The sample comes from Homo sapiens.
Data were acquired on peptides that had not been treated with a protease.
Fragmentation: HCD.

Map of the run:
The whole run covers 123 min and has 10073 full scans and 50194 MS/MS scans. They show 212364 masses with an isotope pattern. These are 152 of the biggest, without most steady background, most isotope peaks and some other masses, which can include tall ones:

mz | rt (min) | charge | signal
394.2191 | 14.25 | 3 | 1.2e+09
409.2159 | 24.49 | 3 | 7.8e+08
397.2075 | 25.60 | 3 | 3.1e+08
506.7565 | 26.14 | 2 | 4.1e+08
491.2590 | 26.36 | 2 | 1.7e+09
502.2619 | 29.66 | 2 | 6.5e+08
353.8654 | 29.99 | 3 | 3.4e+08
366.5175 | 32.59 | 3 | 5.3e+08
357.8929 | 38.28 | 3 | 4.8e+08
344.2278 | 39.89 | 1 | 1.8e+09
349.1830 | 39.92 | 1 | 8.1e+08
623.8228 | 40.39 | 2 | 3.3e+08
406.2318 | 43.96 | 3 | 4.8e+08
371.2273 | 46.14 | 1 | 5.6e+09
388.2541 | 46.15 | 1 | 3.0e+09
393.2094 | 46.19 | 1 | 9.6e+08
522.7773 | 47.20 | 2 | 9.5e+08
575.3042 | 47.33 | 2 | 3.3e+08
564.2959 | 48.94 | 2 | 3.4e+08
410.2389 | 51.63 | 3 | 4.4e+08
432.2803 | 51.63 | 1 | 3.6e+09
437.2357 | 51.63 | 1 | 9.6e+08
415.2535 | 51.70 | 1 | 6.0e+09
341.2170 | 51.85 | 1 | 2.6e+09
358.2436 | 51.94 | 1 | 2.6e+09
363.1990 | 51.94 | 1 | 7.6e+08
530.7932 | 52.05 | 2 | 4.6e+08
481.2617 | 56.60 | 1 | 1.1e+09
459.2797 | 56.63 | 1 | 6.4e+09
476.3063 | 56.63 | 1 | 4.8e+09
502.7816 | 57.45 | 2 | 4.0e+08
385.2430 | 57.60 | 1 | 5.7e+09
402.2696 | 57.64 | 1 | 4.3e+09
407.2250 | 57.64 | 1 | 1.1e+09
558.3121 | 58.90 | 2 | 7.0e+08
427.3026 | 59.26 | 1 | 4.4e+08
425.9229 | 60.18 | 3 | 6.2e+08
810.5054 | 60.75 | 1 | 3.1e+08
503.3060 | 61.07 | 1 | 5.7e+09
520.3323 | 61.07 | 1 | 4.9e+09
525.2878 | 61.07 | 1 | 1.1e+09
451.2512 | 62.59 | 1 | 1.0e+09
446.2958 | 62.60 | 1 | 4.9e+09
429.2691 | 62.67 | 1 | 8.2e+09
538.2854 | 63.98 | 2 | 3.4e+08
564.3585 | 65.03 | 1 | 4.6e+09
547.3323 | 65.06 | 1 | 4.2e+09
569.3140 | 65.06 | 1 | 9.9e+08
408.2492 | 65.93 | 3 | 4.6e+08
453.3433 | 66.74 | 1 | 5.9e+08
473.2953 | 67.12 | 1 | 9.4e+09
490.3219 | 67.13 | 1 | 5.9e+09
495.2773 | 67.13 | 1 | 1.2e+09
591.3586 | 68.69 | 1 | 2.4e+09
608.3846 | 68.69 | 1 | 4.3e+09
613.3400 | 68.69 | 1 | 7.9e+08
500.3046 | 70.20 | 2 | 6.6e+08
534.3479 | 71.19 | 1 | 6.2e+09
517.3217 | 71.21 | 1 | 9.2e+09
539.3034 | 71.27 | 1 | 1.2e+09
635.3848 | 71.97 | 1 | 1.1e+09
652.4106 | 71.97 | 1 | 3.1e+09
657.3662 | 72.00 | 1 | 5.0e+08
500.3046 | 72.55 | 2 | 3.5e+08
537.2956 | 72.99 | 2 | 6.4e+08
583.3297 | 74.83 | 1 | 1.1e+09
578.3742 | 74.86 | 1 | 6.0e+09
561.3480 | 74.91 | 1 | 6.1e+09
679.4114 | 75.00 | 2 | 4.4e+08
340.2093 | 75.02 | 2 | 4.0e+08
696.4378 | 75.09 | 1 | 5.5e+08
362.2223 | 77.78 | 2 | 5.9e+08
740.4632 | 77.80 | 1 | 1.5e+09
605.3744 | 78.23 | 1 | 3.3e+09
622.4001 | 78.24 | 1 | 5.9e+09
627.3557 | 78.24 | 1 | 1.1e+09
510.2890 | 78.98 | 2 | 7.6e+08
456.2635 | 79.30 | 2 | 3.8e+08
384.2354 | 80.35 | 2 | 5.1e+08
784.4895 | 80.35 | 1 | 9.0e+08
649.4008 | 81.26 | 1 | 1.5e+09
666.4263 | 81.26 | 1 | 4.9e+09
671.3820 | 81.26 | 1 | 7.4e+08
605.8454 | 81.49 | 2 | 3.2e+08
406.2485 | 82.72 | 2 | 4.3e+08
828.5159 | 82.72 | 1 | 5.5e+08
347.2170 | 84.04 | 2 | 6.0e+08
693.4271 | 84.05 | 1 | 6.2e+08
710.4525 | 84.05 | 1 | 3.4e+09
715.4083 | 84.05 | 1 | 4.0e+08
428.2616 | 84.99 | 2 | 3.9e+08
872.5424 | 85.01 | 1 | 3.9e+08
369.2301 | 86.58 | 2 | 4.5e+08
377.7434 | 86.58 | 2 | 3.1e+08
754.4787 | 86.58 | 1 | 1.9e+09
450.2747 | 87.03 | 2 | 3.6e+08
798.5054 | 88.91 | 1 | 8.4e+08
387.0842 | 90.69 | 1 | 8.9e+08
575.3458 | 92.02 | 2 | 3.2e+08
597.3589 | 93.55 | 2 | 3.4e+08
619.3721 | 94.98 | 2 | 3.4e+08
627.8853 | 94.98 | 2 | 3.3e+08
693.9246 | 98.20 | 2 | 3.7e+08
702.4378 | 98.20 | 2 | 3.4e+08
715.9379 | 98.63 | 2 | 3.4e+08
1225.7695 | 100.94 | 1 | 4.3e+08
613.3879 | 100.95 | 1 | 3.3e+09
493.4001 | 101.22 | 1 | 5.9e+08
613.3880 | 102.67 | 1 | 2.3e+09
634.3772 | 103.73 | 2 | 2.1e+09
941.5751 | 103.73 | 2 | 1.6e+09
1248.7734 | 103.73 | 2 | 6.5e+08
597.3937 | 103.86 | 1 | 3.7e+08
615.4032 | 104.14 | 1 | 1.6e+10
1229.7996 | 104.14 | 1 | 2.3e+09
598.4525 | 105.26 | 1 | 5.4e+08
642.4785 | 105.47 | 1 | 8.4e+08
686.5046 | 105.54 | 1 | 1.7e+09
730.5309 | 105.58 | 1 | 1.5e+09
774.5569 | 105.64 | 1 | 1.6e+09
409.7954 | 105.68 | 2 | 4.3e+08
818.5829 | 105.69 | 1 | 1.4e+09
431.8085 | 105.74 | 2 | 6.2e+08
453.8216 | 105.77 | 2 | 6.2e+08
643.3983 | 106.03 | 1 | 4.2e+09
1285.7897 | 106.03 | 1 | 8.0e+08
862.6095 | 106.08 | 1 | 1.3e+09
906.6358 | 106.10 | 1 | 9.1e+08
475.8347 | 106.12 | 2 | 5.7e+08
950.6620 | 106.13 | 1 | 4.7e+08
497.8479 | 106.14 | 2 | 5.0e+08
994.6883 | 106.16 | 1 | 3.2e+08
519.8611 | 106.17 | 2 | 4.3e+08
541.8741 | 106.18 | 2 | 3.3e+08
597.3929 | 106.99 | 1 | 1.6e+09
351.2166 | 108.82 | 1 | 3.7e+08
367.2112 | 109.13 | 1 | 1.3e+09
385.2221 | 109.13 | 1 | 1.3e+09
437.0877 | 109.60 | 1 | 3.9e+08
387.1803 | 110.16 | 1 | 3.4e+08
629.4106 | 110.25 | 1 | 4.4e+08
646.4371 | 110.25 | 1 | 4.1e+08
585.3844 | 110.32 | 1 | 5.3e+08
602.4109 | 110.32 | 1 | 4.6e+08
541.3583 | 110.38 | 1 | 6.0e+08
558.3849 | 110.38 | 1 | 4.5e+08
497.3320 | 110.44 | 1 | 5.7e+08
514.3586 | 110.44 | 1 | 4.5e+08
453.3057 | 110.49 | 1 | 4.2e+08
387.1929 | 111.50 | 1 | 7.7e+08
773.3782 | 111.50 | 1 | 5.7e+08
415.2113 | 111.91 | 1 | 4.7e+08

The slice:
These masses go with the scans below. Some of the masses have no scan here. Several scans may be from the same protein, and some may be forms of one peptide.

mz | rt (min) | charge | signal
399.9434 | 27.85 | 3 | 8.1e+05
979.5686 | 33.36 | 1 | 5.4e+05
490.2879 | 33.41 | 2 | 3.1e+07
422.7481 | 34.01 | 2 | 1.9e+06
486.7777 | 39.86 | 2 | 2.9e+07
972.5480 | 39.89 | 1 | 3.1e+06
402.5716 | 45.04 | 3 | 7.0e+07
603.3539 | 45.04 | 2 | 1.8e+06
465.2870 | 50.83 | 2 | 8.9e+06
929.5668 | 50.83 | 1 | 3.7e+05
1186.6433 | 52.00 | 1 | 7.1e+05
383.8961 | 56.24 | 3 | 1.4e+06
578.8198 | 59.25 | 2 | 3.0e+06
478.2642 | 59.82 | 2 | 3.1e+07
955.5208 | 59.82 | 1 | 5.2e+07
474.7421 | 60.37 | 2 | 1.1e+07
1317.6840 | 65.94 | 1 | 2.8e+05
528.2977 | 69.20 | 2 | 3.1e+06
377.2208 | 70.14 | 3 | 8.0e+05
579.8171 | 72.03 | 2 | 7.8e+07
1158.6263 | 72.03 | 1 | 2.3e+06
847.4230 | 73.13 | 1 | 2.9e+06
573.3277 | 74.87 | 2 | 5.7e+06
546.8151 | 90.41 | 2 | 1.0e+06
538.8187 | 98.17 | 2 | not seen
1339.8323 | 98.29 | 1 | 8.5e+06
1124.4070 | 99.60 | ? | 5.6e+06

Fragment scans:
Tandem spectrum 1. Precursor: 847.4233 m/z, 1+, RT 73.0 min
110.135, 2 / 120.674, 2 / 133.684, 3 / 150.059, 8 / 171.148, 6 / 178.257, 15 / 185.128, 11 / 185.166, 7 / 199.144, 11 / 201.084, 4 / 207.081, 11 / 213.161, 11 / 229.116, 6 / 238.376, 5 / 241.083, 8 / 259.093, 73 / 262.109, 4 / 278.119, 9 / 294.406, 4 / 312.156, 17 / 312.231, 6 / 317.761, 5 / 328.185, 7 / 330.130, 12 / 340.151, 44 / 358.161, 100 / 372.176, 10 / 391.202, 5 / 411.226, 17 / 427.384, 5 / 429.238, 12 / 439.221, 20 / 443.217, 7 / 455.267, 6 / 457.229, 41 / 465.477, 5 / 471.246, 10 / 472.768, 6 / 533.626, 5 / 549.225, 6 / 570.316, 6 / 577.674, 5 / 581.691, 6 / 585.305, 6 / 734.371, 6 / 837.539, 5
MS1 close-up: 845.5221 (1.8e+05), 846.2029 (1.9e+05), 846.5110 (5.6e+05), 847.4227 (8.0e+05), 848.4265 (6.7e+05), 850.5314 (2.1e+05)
First choice: EEVVIAGM - secure, 99%
Peak assignments: 150.06 is y1, 171.15 is internal-VV-CO, 185.13 is internal-IA, 185.17 is internal-VI-CO, 199.14 is internal-VV, 207.08 is y2, 213.16 is internal-VI, 229.12 is internal-EV, 259.09 is b2, 278.12 is y3, 312.23 is internal-VVI, 328.19 is internal-EVV, 358.16 is b3, 391.20 is y4, 429.24 is a4, 439.22 is b4-H2O, 457.23 is b4, 570.32 is b5

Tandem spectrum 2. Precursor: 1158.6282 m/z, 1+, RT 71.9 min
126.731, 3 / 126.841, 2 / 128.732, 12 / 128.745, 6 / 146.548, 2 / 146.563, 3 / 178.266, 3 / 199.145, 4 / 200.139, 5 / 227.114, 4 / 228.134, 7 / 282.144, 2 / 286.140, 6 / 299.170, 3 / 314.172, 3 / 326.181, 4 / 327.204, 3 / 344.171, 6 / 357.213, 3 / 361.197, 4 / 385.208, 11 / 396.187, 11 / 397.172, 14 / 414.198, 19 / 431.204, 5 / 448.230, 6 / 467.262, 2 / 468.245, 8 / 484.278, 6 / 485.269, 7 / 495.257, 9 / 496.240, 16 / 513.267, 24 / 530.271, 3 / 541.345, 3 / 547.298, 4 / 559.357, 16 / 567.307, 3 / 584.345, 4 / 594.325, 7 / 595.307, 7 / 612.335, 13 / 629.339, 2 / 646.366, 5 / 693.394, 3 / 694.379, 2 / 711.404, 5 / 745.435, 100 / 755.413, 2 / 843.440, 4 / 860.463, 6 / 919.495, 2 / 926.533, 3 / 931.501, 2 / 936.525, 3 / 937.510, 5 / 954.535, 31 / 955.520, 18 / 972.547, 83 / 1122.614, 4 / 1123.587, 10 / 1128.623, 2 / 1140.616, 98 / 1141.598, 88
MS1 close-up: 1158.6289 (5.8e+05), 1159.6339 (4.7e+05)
First choice: QVADVVVSRW - secure, 99%
Peak assignments: 199.15 is internal-VV, 200.14 is a2, 228.13 is b2, 286.14 is internal-VAD, 299.17 is b3, 314.17 is internal-DVV, 361.20 is y2, 385.21 is internal-VADV, 414.20 is b4, 448.23 is y3, 485.27 is a5, 495.26 is b5-H2O, 496.24 is b5-NH3, 513.27 is b5, 547.30 is y4, 594.33 is b6-H2O, 595.31 is b6-NH3, 612.34 is b6, 629.34 is y5-NH3, 646.37 is y5, 693.39 is b7-H2O, 694.38 is b7-NH3, 711.40 is b7, 745.44 is y6, 843.44 is y7-NH3, 860.46 is y7, 931.50 is y8, 936.53 is b9-H2O, 937.51 is b9-NH3, 954.54 is b9, 1140.62 is p-H2O, 1141.60 is p-NH3

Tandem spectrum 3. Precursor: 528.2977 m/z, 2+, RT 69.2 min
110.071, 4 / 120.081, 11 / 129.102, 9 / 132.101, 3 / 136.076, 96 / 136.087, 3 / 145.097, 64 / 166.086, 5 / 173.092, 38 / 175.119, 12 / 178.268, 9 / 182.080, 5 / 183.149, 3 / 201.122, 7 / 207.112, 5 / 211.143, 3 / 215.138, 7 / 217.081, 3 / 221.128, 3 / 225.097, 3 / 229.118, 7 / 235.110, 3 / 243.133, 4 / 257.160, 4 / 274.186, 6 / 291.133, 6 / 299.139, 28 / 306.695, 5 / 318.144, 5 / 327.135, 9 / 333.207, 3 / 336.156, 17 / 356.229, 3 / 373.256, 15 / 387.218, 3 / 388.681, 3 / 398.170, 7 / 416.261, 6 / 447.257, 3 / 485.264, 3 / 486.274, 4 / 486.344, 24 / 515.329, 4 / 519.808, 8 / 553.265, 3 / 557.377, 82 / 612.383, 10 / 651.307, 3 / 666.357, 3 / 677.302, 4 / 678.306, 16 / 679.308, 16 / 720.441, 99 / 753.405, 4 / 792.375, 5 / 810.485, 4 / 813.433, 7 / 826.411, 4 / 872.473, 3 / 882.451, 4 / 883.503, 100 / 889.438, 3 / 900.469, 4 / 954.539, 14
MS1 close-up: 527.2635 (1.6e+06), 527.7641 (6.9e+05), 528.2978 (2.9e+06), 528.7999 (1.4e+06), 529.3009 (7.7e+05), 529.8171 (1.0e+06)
First choice: TAYYALVVR - secure, 99%
Peak assignments: 136.08 is Imm-Y, 145.10 is a2, 173.09 is b2, 175.12 is y1, 257.16 is y2-NH3, 274.19 is y2, 299.14 is internal-YY-CO, 318.14 is b3-H2O, 327.14 is internal-YY, 336.16 is b3, 356.23 is y3-NH3, 373.26 is y3, 398.17 is internal-AYY, 447.26 is internal-YALV, 486.34 is y4, 557.38 is y5, 720.44 is y6, 883.50 is y7, 954.54 is y8

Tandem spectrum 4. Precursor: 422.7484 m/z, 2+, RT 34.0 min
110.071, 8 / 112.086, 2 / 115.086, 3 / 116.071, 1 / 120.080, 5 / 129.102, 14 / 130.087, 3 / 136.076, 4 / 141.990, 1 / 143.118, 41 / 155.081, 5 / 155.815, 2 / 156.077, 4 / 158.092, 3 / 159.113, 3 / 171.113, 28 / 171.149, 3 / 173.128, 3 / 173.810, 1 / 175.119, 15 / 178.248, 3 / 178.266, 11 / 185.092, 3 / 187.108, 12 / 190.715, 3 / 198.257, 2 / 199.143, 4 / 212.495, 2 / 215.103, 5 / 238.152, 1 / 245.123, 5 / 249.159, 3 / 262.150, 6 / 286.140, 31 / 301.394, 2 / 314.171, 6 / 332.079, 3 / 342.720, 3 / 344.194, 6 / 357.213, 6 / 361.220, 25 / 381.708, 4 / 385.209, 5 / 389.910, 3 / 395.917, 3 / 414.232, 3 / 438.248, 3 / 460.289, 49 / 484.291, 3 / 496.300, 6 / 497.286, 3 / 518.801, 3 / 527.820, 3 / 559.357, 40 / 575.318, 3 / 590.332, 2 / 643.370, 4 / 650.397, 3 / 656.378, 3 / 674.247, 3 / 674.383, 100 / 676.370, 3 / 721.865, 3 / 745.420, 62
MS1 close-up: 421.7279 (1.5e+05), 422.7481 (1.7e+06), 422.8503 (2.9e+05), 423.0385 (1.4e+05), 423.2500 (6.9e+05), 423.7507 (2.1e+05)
First choice: VADVVVSR - secure, 99%
Peak assignments: 112.09 is Imm-R-NH3, 143.12 is a2, 158.09 is y1-NH3, 159.11 is internal-VS-CO, 171.11 is b2, 171.15 is internal-VV-CO, 175.12 is y1, 187.11 is internal-VS, 199.14 is internal-VV, 215.10 is internal-DV, 245.12 is y2-NH3, 262.15 is y2, 286.14 is b3, 314.17 is internal-DVV, 344.19 is y3-NH3, 357.21 is a4, 361.22 is y3, 385.21 is b4, 414.23 is p-NH3^2, 460.29 is y4, 559.36 is y5, 656.38 is y6-H2O, 674.38 is y6, 745.42 is y7

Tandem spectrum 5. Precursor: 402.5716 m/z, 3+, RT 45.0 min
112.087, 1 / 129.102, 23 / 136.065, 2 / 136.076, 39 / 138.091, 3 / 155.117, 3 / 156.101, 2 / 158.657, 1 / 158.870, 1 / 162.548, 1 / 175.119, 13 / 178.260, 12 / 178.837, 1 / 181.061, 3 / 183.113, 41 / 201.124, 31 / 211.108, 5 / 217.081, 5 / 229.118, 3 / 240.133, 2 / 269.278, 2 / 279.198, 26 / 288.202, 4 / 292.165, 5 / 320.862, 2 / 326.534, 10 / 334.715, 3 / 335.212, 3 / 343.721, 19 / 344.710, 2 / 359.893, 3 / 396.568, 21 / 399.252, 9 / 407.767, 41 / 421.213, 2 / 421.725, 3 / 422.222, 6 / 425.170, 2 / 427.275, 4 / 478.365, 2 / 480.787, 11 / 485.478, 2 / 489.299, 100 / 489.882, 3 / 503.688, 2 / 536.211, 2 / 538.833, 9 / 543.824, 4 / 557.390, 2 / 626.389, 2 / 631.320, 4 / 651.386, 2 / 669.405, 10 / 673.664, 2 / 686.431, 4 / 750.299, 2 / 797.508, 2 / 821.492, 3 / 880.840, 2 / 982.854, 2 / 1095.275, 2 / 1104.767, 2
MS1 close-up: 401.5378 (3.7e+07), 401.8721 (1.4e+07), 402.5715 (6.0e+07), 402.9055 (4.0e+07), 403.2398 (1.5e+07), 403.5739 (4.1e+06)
First choice: EVYKELRLR - secure, 99%
Peak assignments: 112.09 is Imm-R-NH3, 136.08 is Imm-Y, 175.12 is y1, 201.12 is a2, 211.11 is b2-H2O, 229.12 is b2, 279.20 is y4^2, 288.20 is y2, 292.17 is internal-YK, 326.53 is y7^3, 334.72 is y5-H2O^2, 343.72 is y5^2, 396.57 is p-H2O^3, 399.25 is y6-NH3^2, 407.77 is y6^2, 427.28 is y3-NH3, 480.79 is y7-NH3^2, 489.30 is y7^2, 538.83 is y8^2, 557.39 is y4, 669.41 is y5-NH3, 686.43 is y5, 797.51 is y6-NH3

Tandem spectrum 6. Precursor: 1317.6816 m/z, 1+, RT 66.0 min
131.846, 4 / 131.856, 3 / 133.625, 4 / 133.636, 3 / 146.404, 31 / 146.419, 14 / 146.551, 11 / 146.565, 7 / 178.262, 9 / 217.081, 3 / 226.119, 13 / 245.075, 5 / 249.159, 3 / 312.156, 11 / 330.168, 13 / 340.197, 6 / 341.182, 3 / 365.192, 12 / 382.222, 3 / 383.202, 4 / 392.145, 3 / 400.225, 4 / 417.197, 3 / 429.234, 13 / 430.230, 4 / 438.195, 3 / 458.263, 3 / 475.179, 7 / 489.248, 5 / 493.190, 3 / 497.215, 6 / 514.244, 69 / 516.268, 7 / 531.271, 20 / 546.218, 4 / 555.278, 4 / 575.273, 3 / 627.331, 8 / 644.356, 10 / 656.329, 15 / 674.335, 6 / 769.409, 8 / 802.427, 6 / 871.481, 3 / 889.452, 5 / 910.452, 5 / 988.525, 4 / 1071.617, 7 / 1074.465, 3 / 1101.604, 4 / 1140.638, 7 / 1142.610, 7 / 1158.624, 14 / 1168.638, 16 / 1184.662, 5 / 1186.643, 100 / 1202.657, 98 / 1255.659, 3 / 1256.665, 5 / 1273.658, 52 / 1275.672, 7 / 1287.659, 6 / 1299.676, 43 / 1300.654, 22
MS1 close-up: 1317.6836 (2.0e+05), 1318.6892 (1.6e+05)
First choice: DTIVSGTLPQRM - secure, 99%
Peak assignments: 217.08 is b2, 330.17 is b3, 382.22 is internal-PQR, 429.23 is b4, 516.27 is b5, 531.27 is y4, 555.28 is b6-H2O, 644.36 is y5, 656.33 is b7-H2O, 674.34 is b7, 769.41 is b8-H2O, 802.43 is y7, 889.45 is y8, 988.53 is y9, 1101.60 is y10, 1140.64 is a11, 1168.64 is b11, 1202.66 is y11, 1299.68 is p-H2O, 1300.65 is p-NH3

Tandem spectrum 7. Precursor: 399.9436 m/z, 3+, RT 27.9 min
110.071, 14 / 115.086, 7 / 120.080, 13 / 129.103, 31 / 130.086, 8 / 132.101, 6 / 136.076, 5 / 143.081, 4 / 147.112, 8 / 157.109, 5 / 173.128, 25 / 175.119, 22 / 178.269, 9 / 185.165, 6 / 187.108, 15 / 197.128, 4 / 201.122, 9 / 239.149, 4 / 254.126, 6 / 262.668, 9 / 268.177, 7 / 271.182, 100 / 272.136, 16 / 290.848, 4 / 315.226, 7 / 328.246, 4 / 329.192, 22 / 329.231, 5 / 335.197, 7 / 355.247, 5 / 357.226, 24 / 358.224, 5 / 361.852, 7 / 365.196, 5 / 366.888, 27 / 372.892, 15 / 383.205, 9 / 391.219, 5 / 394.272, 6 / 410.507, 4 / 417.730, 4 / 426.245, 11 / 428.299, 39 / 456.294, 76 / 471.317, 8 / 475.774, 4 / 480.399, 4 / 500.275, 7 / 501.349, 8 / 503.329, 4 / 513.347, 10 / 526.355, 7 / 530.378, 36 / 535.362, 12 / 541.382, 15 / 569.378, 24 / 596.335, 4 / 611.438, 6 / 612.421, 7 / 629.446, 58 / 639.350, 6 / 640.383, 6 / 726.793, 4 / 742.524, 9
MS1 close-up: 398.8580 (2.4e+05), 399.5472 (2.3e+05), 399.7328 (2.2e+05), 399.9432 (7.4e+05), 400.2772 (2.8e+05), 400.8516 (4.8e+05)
First choice: RLSVIVVRKK - secure, 99%
Peak assignments: 129.10 is y1-H2O, 130.09 is y1-NH3, 147.11 is y1, 315.23 is y5^2, 329.23 is a3, 355.25 is internal-VVR, 357.23 is b3, 394.27 is p-NH3^3, 428.30 is a4, 456.29 is b4, 513.35 is y4-NH3, 526.36 is b9^2, 530.38 is y4, 541.38 is a5, 569.38 is b5, 612.42 is y5-NH3, 629.45 is y5, 742.52 is y6

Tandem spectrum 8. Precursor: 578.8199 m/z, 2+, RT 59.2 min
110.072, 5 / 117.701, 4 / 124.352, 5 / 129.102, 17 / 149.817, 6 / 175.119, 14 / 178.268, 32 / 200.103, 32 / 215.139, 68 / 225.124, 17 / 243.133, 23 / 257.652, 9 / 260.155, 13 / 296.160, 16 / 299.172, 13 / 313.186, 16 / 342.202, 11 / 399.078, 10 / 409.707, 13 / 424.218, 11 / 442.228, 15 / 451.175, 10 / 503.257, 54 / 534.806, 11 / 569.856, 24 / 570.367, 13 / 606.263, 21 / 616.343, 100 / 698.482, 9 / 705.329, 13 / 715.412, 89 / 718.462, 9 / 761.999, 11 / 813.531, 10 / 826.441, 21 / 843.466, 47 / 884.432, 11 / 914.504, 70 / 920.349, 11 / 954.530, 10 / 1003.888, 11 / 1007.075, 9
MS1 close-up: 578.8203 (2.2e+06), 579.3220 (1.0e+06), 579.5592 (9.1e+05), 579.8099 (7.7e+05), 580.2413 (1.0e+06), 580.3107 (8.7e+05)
First choice: ELAQVLAQER - secure, 99%
Peak assignments: 175.12 is y1, 200.10 is internal-AQ, 215.14 is a2, 225.12 is b2-H2O, 243.13 is b2, 296.16 is b3-H2O, 299.17 is internal-AQV, 313.19 is internal-LAQ, 424.22 is b4-H2O, 442.23 is b4, 503.26 is y4, 616.34 is y5, 715.41 is y6, 826.44 is y7-NH3, 843.47 is y7, 914.50 is y8

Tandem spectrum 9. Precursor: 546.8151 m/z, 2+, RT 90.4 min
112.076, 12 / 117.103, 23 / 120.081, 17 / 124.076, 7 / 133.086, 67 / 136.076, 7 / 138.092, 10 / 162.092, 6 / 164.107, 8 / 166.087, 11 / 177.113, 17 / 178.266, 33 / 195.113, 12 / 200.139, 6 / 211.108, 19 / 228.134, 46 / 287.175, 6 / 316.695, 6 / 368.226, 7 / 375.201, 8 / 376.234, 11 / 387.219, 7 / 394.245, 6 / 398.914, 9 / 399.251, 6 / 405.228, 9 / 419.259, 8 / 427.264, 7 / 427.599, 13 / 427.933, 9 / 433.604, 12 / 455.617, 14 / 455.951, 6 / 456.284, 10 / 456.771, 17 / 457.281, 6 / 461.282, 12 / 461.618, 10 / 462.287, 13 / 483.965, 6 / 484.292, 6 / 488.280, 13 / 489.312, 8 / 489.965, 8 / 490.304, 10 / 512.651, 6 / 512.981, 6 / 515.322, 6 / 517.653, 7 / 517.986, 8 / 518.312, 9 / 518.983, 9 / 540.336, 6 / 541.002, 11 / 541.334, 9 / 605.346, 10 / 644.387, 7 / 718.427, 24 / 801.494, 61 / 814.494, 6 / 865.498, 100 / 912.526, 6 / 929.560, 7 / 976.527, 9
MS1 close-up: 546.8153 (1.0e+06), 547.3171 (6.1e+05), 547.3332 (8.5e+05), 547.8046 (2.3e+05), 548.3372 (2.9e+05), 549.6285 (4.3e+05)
First choice: VQFLRLGM(ox)L - secure, 99%
Peak assignments: 120.08 is Imm-F, 200.14 is a2, 211.11 is b2-NH3, 228.13 is b2, 375.20 is b3, 488.28 is b4, 605.35 is y5, 644.39 is b5, 718.43 is y6, 801.49 is y7-CH4SO, 814.49 is b7, 865.50 is y7, 929.56 is y8-CH4SO, 976.53 is y8-NH3

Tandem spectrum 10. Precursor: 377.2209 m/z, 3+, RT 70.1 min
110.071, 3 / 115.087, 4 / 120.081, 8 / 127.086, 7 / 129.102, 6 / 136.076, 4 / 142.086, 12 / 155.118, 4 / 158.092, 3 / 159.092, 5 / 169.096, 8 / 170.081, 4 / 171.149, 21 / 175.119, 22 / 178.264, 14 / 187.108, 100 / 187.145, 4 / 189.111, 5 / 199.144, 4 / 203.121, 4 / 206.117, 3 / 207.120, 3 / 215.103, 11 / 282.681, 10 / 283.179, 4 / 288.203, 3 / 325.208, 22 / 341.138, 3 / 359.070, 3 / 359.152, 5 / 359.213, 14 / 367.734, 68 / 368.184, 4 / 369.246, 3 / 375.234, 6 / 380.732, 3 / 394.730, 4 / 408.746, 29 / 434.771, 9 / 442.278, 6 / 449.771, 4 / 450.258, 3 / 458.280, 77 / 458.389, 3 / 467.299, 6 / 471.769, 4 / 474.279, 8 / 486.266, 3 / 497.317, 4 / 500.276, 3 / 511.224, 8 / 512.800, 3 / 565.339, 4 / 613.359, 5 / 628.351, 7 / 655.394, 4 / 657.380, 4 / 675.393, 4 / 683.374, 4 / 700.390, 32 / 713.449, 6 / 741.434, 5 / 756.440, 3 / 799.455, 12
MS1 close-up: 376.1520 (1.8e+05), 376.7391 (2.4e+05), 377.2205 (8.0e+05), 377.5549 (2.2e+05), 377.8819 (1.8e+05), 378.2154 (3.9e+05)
First choice: DVVVSRWLR - secure, 99%
Peak assignments: 158.09 is y1-NH3, 159.09 is Imm-W, 171.15 is internal-VV-CO, 175.12 is y1, 187.11 is a2, 199.14 is internal-VV, 215.10 is b2, 288.20 is y2, 359.21 is y5^2, 408.75 is y6^2, 442.28 is internal-VVSR, 449.77 is y7-NH3^2, 458.28 is y7^2, 474.28 is y3, 500.28 is b5, 613.36 is y4-NH3, 700.39 is y5-NH3, 799.46 is y6-NH3

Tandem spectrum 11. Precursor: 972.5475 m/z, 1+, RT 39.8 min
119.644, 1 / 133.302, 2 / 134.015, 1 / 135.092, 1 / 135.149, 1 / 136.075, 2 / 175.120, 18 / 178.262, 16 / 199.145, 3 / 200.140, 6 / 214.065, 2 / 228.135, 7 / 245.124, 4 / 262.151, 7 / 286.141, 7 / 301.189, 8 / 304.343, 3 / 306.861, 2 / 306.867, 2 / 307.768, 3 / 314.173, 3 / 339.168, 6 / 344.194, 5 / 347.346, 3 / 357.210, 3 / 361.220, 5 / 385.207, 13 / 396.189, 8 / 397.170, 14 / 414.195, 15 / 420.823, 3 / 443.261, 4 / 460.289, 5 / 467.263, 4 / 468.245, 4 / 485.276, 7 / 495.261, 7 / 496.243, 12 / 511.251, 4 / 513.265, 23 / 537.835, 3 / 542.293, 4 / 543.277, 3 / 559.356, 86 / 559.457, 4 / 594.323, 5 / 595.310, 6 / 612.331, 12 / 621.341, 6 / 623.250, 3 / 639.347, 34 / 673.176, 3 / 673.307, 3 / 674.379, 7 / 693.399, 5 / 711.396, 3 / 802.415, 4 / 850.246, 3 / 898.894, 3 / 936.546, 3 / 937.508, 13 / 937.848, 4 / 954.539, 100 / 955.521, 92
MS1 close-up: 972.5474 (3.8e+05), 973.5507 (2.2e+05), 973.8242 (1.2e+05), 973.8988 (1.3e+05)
Against scan 4, this peptide measures about 128.06 Da heavier. Shared peaks include scan 4's y1, y2, y3, y4, y5 and y6. Shifted by that mass: scan 4's b3 to 414.20 (b4 here), b4 to 513.27 (b5 here).
First choice: QVADVVVSR - secure, 99%
Peak assignments: 175.12 is y1, 199.15 is internal-VV, 200.14 is a2, 228.14 is b2, 262.15 is y2, 286.14 is internal-VAD, 314.17 is internal-DVV, 361.22 is y3, 385.21 is internal-VADV, 396.19 is b4-H2O, 397.17 is b4-NH3, 414.20 is b4, 443.26 is y4-NH3, 460.29 is y4, 485.28 is a5, 495.26 is b5-H2O, 496.24 is b5-NH3, 513.27 is b5, 559.36 is y5, 594.32 is b6-H2O, 595.31 is b6-NH3, 612.33 is b6, 674.38 is y6, 693.40 is b7-H2O, 711.40 is b7, 954.54 is p-H2O, 955.52 is p-NH3

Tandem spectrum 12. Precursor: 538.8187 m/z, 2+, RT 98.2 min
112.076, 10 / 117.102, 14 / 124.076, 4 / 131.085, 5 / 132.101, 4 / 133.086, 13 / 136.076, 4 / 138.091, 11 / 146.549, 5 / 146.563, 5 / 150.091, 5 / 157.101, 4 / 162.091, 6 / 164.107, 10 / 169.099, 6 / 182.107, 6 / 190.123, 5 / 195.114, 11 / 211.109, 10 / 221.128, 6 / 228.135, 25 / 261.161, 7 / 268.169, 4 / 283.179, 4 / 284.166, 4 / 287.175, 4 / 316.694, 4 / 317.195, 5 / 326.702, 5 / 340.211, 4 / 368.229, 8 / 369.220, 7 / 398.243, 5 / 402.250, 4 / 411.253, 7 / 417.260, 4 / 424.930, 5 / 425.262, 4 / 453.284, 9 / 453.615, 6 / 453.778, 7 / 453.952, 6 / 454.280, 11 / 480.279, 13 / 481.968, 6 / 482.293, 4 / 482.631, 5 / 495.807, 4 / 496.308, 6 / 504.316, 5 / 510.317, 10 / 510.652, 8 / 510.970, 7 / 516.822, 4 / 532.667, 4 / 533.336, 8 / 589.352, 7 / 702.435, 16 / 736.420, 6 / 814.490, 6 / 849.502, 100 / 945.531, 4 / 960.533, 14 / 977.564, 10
Compared with scan 9, the neutral mass is about 15.99 Da lighter. Recurring here: that scan's b2 and b7. Moved by the same mass: scan 9's y5 to 589.35, y6 to 702.44, y7 to 849.50.
First choice: VQFLRLGML - secure, 99%
Peak assignments: 132.10 is y1, 211.11 is b2-NH3, 228.14 is b2, 417.26 is internal-FLR, 425.26 is y7^2, 589.35 is y5, 702.44 is y6, 814.49 is b7, 849.50 is y7, 945.53 is b8, 960.53 is y8-NH3, 977.56 is y8

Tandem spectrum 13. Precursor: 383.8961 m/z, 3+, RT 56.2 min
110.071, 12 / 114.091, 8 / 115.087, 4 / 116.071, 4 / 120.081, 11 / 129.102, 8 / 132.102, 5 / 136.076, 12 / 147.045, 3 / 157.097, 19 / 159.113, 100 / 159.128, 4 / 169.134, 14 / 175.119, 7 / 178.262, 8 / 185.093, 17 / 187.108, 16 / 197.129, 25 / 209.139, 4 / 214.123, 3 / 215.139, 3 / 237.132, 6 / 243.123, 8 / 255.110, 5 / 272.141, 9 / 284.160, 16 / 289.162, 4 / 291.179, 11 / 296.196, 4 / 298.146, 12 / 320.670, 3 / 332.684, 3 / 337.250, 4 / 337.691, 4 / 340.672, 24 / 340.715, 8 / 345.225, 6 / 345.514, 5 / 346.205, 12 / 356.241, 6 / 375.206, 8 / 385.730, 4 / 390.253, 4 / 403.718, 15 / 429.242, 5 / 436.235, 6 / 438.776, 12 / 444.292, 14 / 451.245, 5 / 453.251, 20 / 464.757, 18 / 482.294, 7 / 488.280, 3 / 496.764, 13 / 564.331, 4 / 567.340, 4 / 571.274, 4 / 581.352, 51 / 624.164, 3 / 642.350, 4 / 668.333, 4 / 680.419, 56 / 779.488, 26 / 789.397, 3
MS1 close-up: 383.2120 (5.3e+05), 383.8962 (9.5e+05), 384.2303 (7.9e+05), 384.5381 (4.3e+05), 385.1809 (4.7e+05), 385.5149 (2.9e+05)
First choice: SVSPVVHVRGL - secure, 99%
Peak assignments: 110.07 is Imm-H, 114.09 is y1-H2O, 132.10 is y1, 157.10 is internal-SP-CO, 159.11 is a2, 169.13 is internal-PV-CO, 185.09 is internal-SP, 187.11 is b2, 197.13 is internal-PV, 284.16 is internal-VSP, 291.18 is y5^2, 296.20 is internal-PVV, 340.72 is y6^2, 345.23 is y3, 390.25 is y7^2, 438.78 is y8^2, 444.29 is y4, 482.29 is y9^2, 564.33 is y5-NH3, 581.35 is y5, 680.42 is y6, 779.49 is y7

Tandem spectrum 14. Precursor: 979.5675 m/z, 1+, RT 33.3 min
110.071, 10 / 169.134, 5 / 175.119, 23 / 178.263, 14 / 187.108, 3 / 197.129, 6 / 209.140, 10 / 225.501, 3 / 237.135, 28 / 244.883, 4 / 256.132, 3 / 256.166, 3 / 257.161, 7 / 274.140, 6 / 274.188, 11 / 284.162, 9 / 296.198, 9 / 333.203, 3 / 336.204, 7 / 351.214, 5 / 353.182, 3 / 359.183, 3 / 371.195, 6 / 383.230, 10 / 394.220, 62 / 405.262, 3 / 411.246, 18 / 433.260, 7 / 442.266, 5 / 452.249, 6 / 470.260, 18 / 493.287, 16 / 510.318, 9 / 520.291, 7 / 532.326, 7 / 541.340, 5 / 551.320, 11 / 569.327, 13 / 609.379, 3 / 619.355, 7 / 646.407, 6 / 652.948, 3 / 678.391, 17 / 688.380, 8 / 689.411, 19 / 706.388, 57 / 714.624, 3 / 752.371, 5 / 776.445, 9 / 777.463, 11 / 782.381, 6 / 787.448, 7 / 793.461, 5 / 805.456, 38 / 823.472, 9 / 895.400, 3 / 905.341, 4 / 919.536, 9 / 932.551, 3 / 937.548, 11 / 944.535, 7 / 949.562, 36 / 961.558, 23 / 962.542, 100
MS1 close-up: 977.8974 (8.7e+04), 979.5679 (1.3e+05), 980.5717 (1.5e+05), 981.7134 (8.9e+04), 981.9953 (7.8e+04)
Compared with scan 13, this peptide measures about 170.11 Da lighter. The peaks in common include scan 13's b2. Moved by the same mass: that scan's y3 to 175.12 (y1 here), y4 to 274.19 (y2 here), y5 to 411.25 (y3 here), y6 to 510.32 (y4 here), y7 to 609.38 (y5 here).
First choice: SVSPVVHVR - secure, 99%
Peak assignments: 110.07 is Imm-H, 169.13 is internal-PV-CO, 175.12 is y1, 187.11 is b2, 197.13 is internal-PV, 209.14 is internal-VH-CO, 237.14 is internal-VH, 274.14 is b3, 274.19 is y2, 284.16 is internal-VSP, 296.20 is internal-PVV, 336.20 is internal-VVH, 353.18 is b4-H2O, 371.20 is b4, 383.23 is internal-VSPV, 411.25 is y3, 442.27 is a5, 452.25 is b5-H2O, 470.26 is b5, 493.29 is y4-NH3, 510.32 is y4, 532.33 is internal-PVVHV, 551.32 is b6-H2O, 569.33 is b6, 609.38 is y5, 678.39 is a7, 688.38 is b7-H2O, 689.41 is y6-NH3, 706.39 is b7, 776.45 is y7-NH3, 777.46 is a8, 787.45 is b8-H2O, 793.46 is y7, 805.46 is b8, 961.56 is p-H2O, 962.54 is p-NH3

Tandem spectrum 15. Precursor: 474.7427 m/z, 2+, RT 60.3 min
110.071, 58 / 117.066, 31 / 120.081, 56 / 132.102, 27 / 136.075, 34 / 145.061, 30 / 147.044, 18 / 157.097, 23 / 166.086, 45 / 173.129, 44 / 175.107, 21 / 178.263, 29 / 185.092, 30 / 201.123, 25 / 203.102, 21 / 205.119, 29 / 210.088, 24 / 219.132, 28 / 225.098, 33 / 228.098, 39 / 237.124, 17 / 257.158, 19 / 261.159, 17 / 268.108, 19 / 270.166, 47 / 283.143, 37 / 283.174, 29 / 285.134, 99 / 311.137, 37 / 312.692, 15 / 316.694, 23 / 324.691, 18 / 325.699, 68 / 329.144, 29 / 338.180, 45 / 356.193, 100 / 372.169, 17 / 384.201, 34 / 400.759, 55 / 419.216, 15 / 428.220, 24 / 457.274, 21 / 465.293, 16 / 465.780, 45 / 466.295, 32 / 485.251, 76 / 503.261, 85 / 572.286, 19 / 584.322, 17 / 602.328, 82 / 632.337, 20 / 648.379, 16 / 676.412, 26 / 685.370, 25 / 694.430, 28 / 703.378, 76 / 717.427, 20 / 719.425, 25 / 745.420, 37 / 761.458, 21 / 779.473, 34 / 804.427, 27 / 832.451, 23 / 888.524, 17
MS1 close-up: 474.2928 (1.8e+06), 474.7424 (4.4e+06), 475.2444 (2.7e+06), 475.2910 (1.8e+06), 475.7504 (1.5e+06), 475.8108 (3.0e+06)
First choice: GSTTVFHSL - secure, 99%
Peak assignments: 110.07 is Imm-H, 117.07 is a2, 120.08 is Imm-F, 132.10 is y1, 145.06 is b2, 201.12 is y2-H2O, 219.13 is y2, 228.10 is b3-H2O, 329.14 is b4-H2O, 338.18 is y3-H2O, 356.19 is y3, 372.17 is internal-FHS, 384.20 is internal-VFH, 428.22 is b5-H2O, 485.25 is y4-H2O, 503.26 is y4, 584.32 is y5-H2O, 602.33 is y5, 685.37 is y6-H2O, 703.38 is y6, 804.43 is y7

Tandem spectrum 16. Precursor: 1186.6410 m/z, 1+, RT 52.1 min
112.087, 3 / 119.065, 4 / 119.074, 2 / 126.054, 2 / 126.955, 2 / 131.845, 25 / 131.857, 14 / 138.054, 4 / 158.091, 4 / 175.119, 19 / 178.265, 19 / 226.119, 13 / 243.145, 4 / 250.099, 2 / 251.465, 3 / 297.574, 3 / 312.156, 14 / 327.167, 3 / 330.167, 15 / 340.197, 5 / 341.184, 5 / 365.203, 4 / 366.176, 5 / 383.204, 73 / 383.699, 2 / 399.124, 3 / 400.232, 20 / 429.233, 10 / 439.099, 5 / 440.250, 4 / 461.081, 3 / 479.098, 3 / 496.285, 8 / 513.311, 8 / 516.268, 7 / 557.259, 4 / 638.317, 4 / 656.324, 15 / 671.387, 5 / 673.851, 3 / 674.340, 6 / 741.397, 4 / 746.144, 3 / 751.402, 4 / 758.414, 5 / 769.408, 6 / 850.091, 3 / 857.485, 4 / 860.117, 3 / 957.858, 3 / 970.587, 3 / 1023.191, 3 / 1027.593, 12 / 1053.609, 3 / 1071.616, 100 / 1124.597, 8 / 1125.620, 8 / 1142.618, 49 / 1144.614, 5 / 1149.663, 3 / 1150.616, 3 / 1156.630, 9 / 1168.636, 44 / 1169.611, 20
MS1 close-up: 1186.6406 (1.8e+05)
Relative to scan 6, this peptide measures about 131.04 Da lighter. The peaks in common include scan 6's b3, b4, b5 and b7. Shifted by that mass: scan 6's y4 to 400.23 (y3 here), y5 to 513.31 (y4 here), y7 to 671.39 (y6 here), y8 to 758.41 (y7 here), y9 to 857.49 (y8 here).
First choice: DTIVSGTLPQR - secure, 99%
Peak assignments: 112.09 is Imm-R-NH3, 175.12 is y1, 226.12 is internal-PQ, 330.17 is b3, 400.23 is y3, 429.23 is b4, 440.25 is internal-TLPQ, 513.31 is y4, 516.27 is b5, 656.32 is b7-H2O, 671.39 is y6, 674.34 is b7, 741.40 is y7-NH3, 758.41 is y7, 769.41 is b8-H2O, 857.49 is y8, 970.59 is y9, 1053.61 is y10-H2O, 1071.62 is y10, 1168.64 is p-H2O, 1169.61 is p-NH3

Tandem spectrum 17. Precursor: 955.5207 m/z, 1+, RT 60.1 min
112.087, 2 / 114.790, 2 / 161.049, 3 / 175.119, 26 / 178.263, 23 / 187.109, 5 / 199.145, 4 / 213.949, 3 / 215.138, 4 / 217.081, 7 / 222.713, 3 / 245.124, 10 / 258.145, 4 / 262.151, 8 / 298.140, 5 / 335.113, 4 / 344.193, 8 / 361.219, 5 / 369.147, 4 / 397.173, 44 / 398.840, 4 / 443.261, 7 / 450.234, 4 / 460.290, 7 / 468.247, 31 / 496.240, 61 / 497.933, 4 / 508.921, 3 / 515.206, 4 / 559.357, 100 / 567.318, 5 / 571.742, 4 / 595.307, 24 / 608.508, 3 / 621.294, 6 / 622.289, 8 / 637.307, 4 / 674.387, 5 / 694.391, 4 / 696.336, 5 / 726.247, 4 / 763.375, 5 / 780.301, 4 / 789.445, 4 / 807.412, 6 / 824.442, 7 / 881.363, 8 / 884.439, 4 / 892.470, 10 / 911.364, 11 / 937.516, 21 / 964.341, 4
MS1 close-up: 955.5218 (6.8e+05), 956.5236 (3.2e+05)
Against scan 11, the neutral mass is about 17.03 Da lighter. Recurring here: scan 11's y1, y2, y3, y4, y5 and y6. Shifted by that mass: scan 11's b4 to 397.17, b5 to 496.24, b6 to 595.31.
First choice: (pyro)-QVADVVVSR - secure, 99%
Peak assignments: 112.09 is Imm-R-NH3, 175.12 is y1, 187.11 is internal-VS, 199.15 is internal-VV, 262.15 is y2, 361.22 is y3, 397.17 is b4, 443.26 is y4-NH3, 460.29 is y4, 468.25 is a5, 496.24 is b5, 559.36 is y5, 567.32 is a6, 595.31 is b6, 674.39 is y6, 937.52 is p-H2O

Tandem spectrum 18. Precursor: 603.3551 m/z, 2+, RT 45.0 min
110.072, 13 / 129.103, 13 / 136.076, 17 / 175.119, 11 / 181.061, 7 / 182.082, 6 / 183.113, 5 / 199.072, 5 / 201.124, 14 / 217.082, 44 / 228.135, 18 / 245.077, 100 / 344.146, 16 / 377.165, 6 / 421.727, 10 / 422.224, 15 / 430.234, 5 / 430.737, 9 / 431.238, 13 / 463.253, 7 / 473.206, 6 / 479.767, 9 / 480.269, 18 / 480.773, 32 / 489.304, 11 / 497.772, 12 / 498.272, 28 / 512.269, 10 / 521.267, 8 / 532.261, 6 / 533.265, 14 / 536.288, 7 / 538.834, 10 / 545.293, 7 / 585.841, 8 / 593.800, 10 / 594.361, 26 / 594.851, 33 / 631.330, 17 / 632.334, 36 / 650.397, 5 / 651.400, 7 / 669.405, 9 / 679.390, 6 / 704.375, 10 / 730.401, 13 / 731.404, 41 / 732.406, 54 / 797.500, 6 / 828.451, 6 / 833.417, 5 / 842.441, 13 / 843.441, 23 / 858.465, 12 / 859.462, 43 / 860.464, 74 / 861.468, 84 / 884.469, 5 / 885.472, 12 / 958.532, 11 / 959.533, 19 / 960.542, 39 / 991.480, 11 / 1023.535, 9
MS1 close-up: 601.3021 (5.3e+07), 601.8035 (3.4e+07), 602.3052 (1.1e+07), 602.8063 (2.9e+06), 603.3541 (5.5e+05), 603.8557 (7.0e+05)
Same neutral mass as scan 5, at another charge and at about the same time. The peaks in common include that scan's y1, y7^2 and y8^2.
First choice: EVYKELRLR - probable, 90%
Peak assignments: 136.08 is Imm-Y, 175.12 is y1, 201.12 is a2, 489.30 is y7^2, 538.83 is y8^2, 594.85 is p-NH3^2, 669.41 is y5-NH3, 797.50 is y6-NH3

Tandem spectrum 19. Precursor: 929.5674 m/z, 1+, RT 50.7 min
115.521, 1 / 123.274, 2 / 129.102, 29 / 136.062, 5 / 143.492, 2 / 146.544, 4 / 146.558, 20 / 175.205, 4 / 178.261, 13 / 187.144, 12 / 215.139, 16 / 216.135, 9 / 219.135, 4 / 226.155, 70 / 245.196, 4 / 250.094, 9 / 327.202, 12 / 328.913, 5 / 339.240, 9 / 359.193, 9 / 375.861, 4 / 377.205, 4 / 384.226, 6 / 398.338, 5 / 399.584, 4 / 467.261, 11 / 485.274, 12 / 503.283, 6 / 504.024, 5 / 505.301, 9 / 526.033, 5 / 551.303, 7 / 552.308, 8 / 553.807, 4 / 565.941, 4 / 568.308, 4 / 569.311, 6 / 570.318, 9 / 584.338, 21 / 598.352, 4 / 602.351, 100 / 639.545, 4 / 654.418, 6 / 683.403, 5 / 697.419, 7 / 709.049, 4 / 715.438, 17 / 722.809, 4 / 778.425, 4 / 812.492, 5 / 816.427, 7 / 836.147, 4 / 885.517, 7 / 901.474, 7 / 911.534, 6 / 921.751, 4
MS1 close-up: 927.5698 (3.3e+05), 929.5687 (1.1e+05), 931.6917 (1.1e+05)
First choice: TILPKTGTV - secure, 99%
Peak assignments: 187.14 is a2, 215.14 is b2, 219.14 is y2, 327.20 is internal-PKT, 339.24 is internal-LPK, 359.19 is y4-H2O, 377.21 is y4, 384.23 is internal-PKTG, 485.27 is internal-PKTGT, 505.30 is y5, 584.34 is y6-H2O, 602.35 is y6, 654.42 is b6, 715.44 is y7, 812.49 is b8

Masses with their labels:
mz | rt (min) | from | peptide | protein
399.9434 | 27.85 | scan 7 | RLSVIVVRKK | PIWIL4
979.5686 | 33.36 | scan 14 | SVSPVVHVR | HNRNPLL
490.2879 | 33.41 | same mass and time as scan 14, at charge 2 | SVSPVVHVR | HNRNPLL
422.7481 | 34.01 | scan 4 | VADVVVSR | FASN
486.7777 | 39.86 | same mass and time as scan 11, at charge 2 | QVADVVVSR | FASN
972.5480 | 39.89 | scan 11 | QVADVVVSR | FASN
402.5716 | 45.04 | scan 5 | EVYKELRLR | FASN
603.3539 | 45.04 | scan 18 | EVYKELRLR | FASN
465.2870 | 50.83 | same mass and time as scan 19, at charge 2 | TILPKTGTV | FASN
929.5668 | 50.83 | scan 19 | TILPKTGTV | FASN
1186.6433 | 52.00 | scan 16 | DTIVSGTLPQR | FASN
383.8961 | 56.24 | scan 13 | SVSPVVHVRGL | HNRNPLL
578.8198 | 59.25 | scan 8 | ELAQVLAQER | FASN
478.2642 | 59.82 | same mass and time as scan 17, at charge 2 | (pyro)-QVADVVVSR | FASN
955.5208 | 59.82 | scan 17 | (pyro)-QVADVVVSR | FASN
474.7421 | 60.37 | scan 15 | GSTTVFHSL | FASN
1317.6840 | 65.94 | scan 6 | DTIVSGTLPQRM | FASN
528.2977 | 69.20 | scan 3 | TAYYALVVR | FASN
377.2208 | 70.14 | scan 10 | DVVVSRWLR | FASN
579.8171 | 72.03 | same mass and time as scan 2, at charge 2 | QVADVVVSRW | FASN
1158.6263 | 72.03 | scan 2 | QVADVVVSRW | FASN
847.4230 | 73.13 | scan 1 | EEVVIAGM | FASN
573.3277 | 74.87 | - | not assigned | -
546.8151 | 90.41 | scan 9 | VQFLRLGM(ox)L | FASN
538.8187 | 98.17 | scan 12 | VQFLRLGML | FASN
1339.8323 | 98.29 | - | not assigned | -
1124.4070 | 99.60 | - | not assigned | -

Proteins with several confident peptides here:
- Scans 1, 2, 3, 4, 5, 6, 8, 9, 10, 11, 12, 15, 16, 17, 18 and 19: 13 peptides of Fatty acid synthase (FASN, P49327). These scans cover residues 2-9, 198-206, 923-931, 989-997, 1074-1085, 1197-1206, 1654-1662, 2077-2088 and 2252-2260 of its 2511 residues.
- Scans 13 and 14: 2 peptides of Heterogeneous nuclear ribonucleoprotein L-like (HNRNPLL, Q8WVV9). These scans cover residues 73-83 of its 542 residues.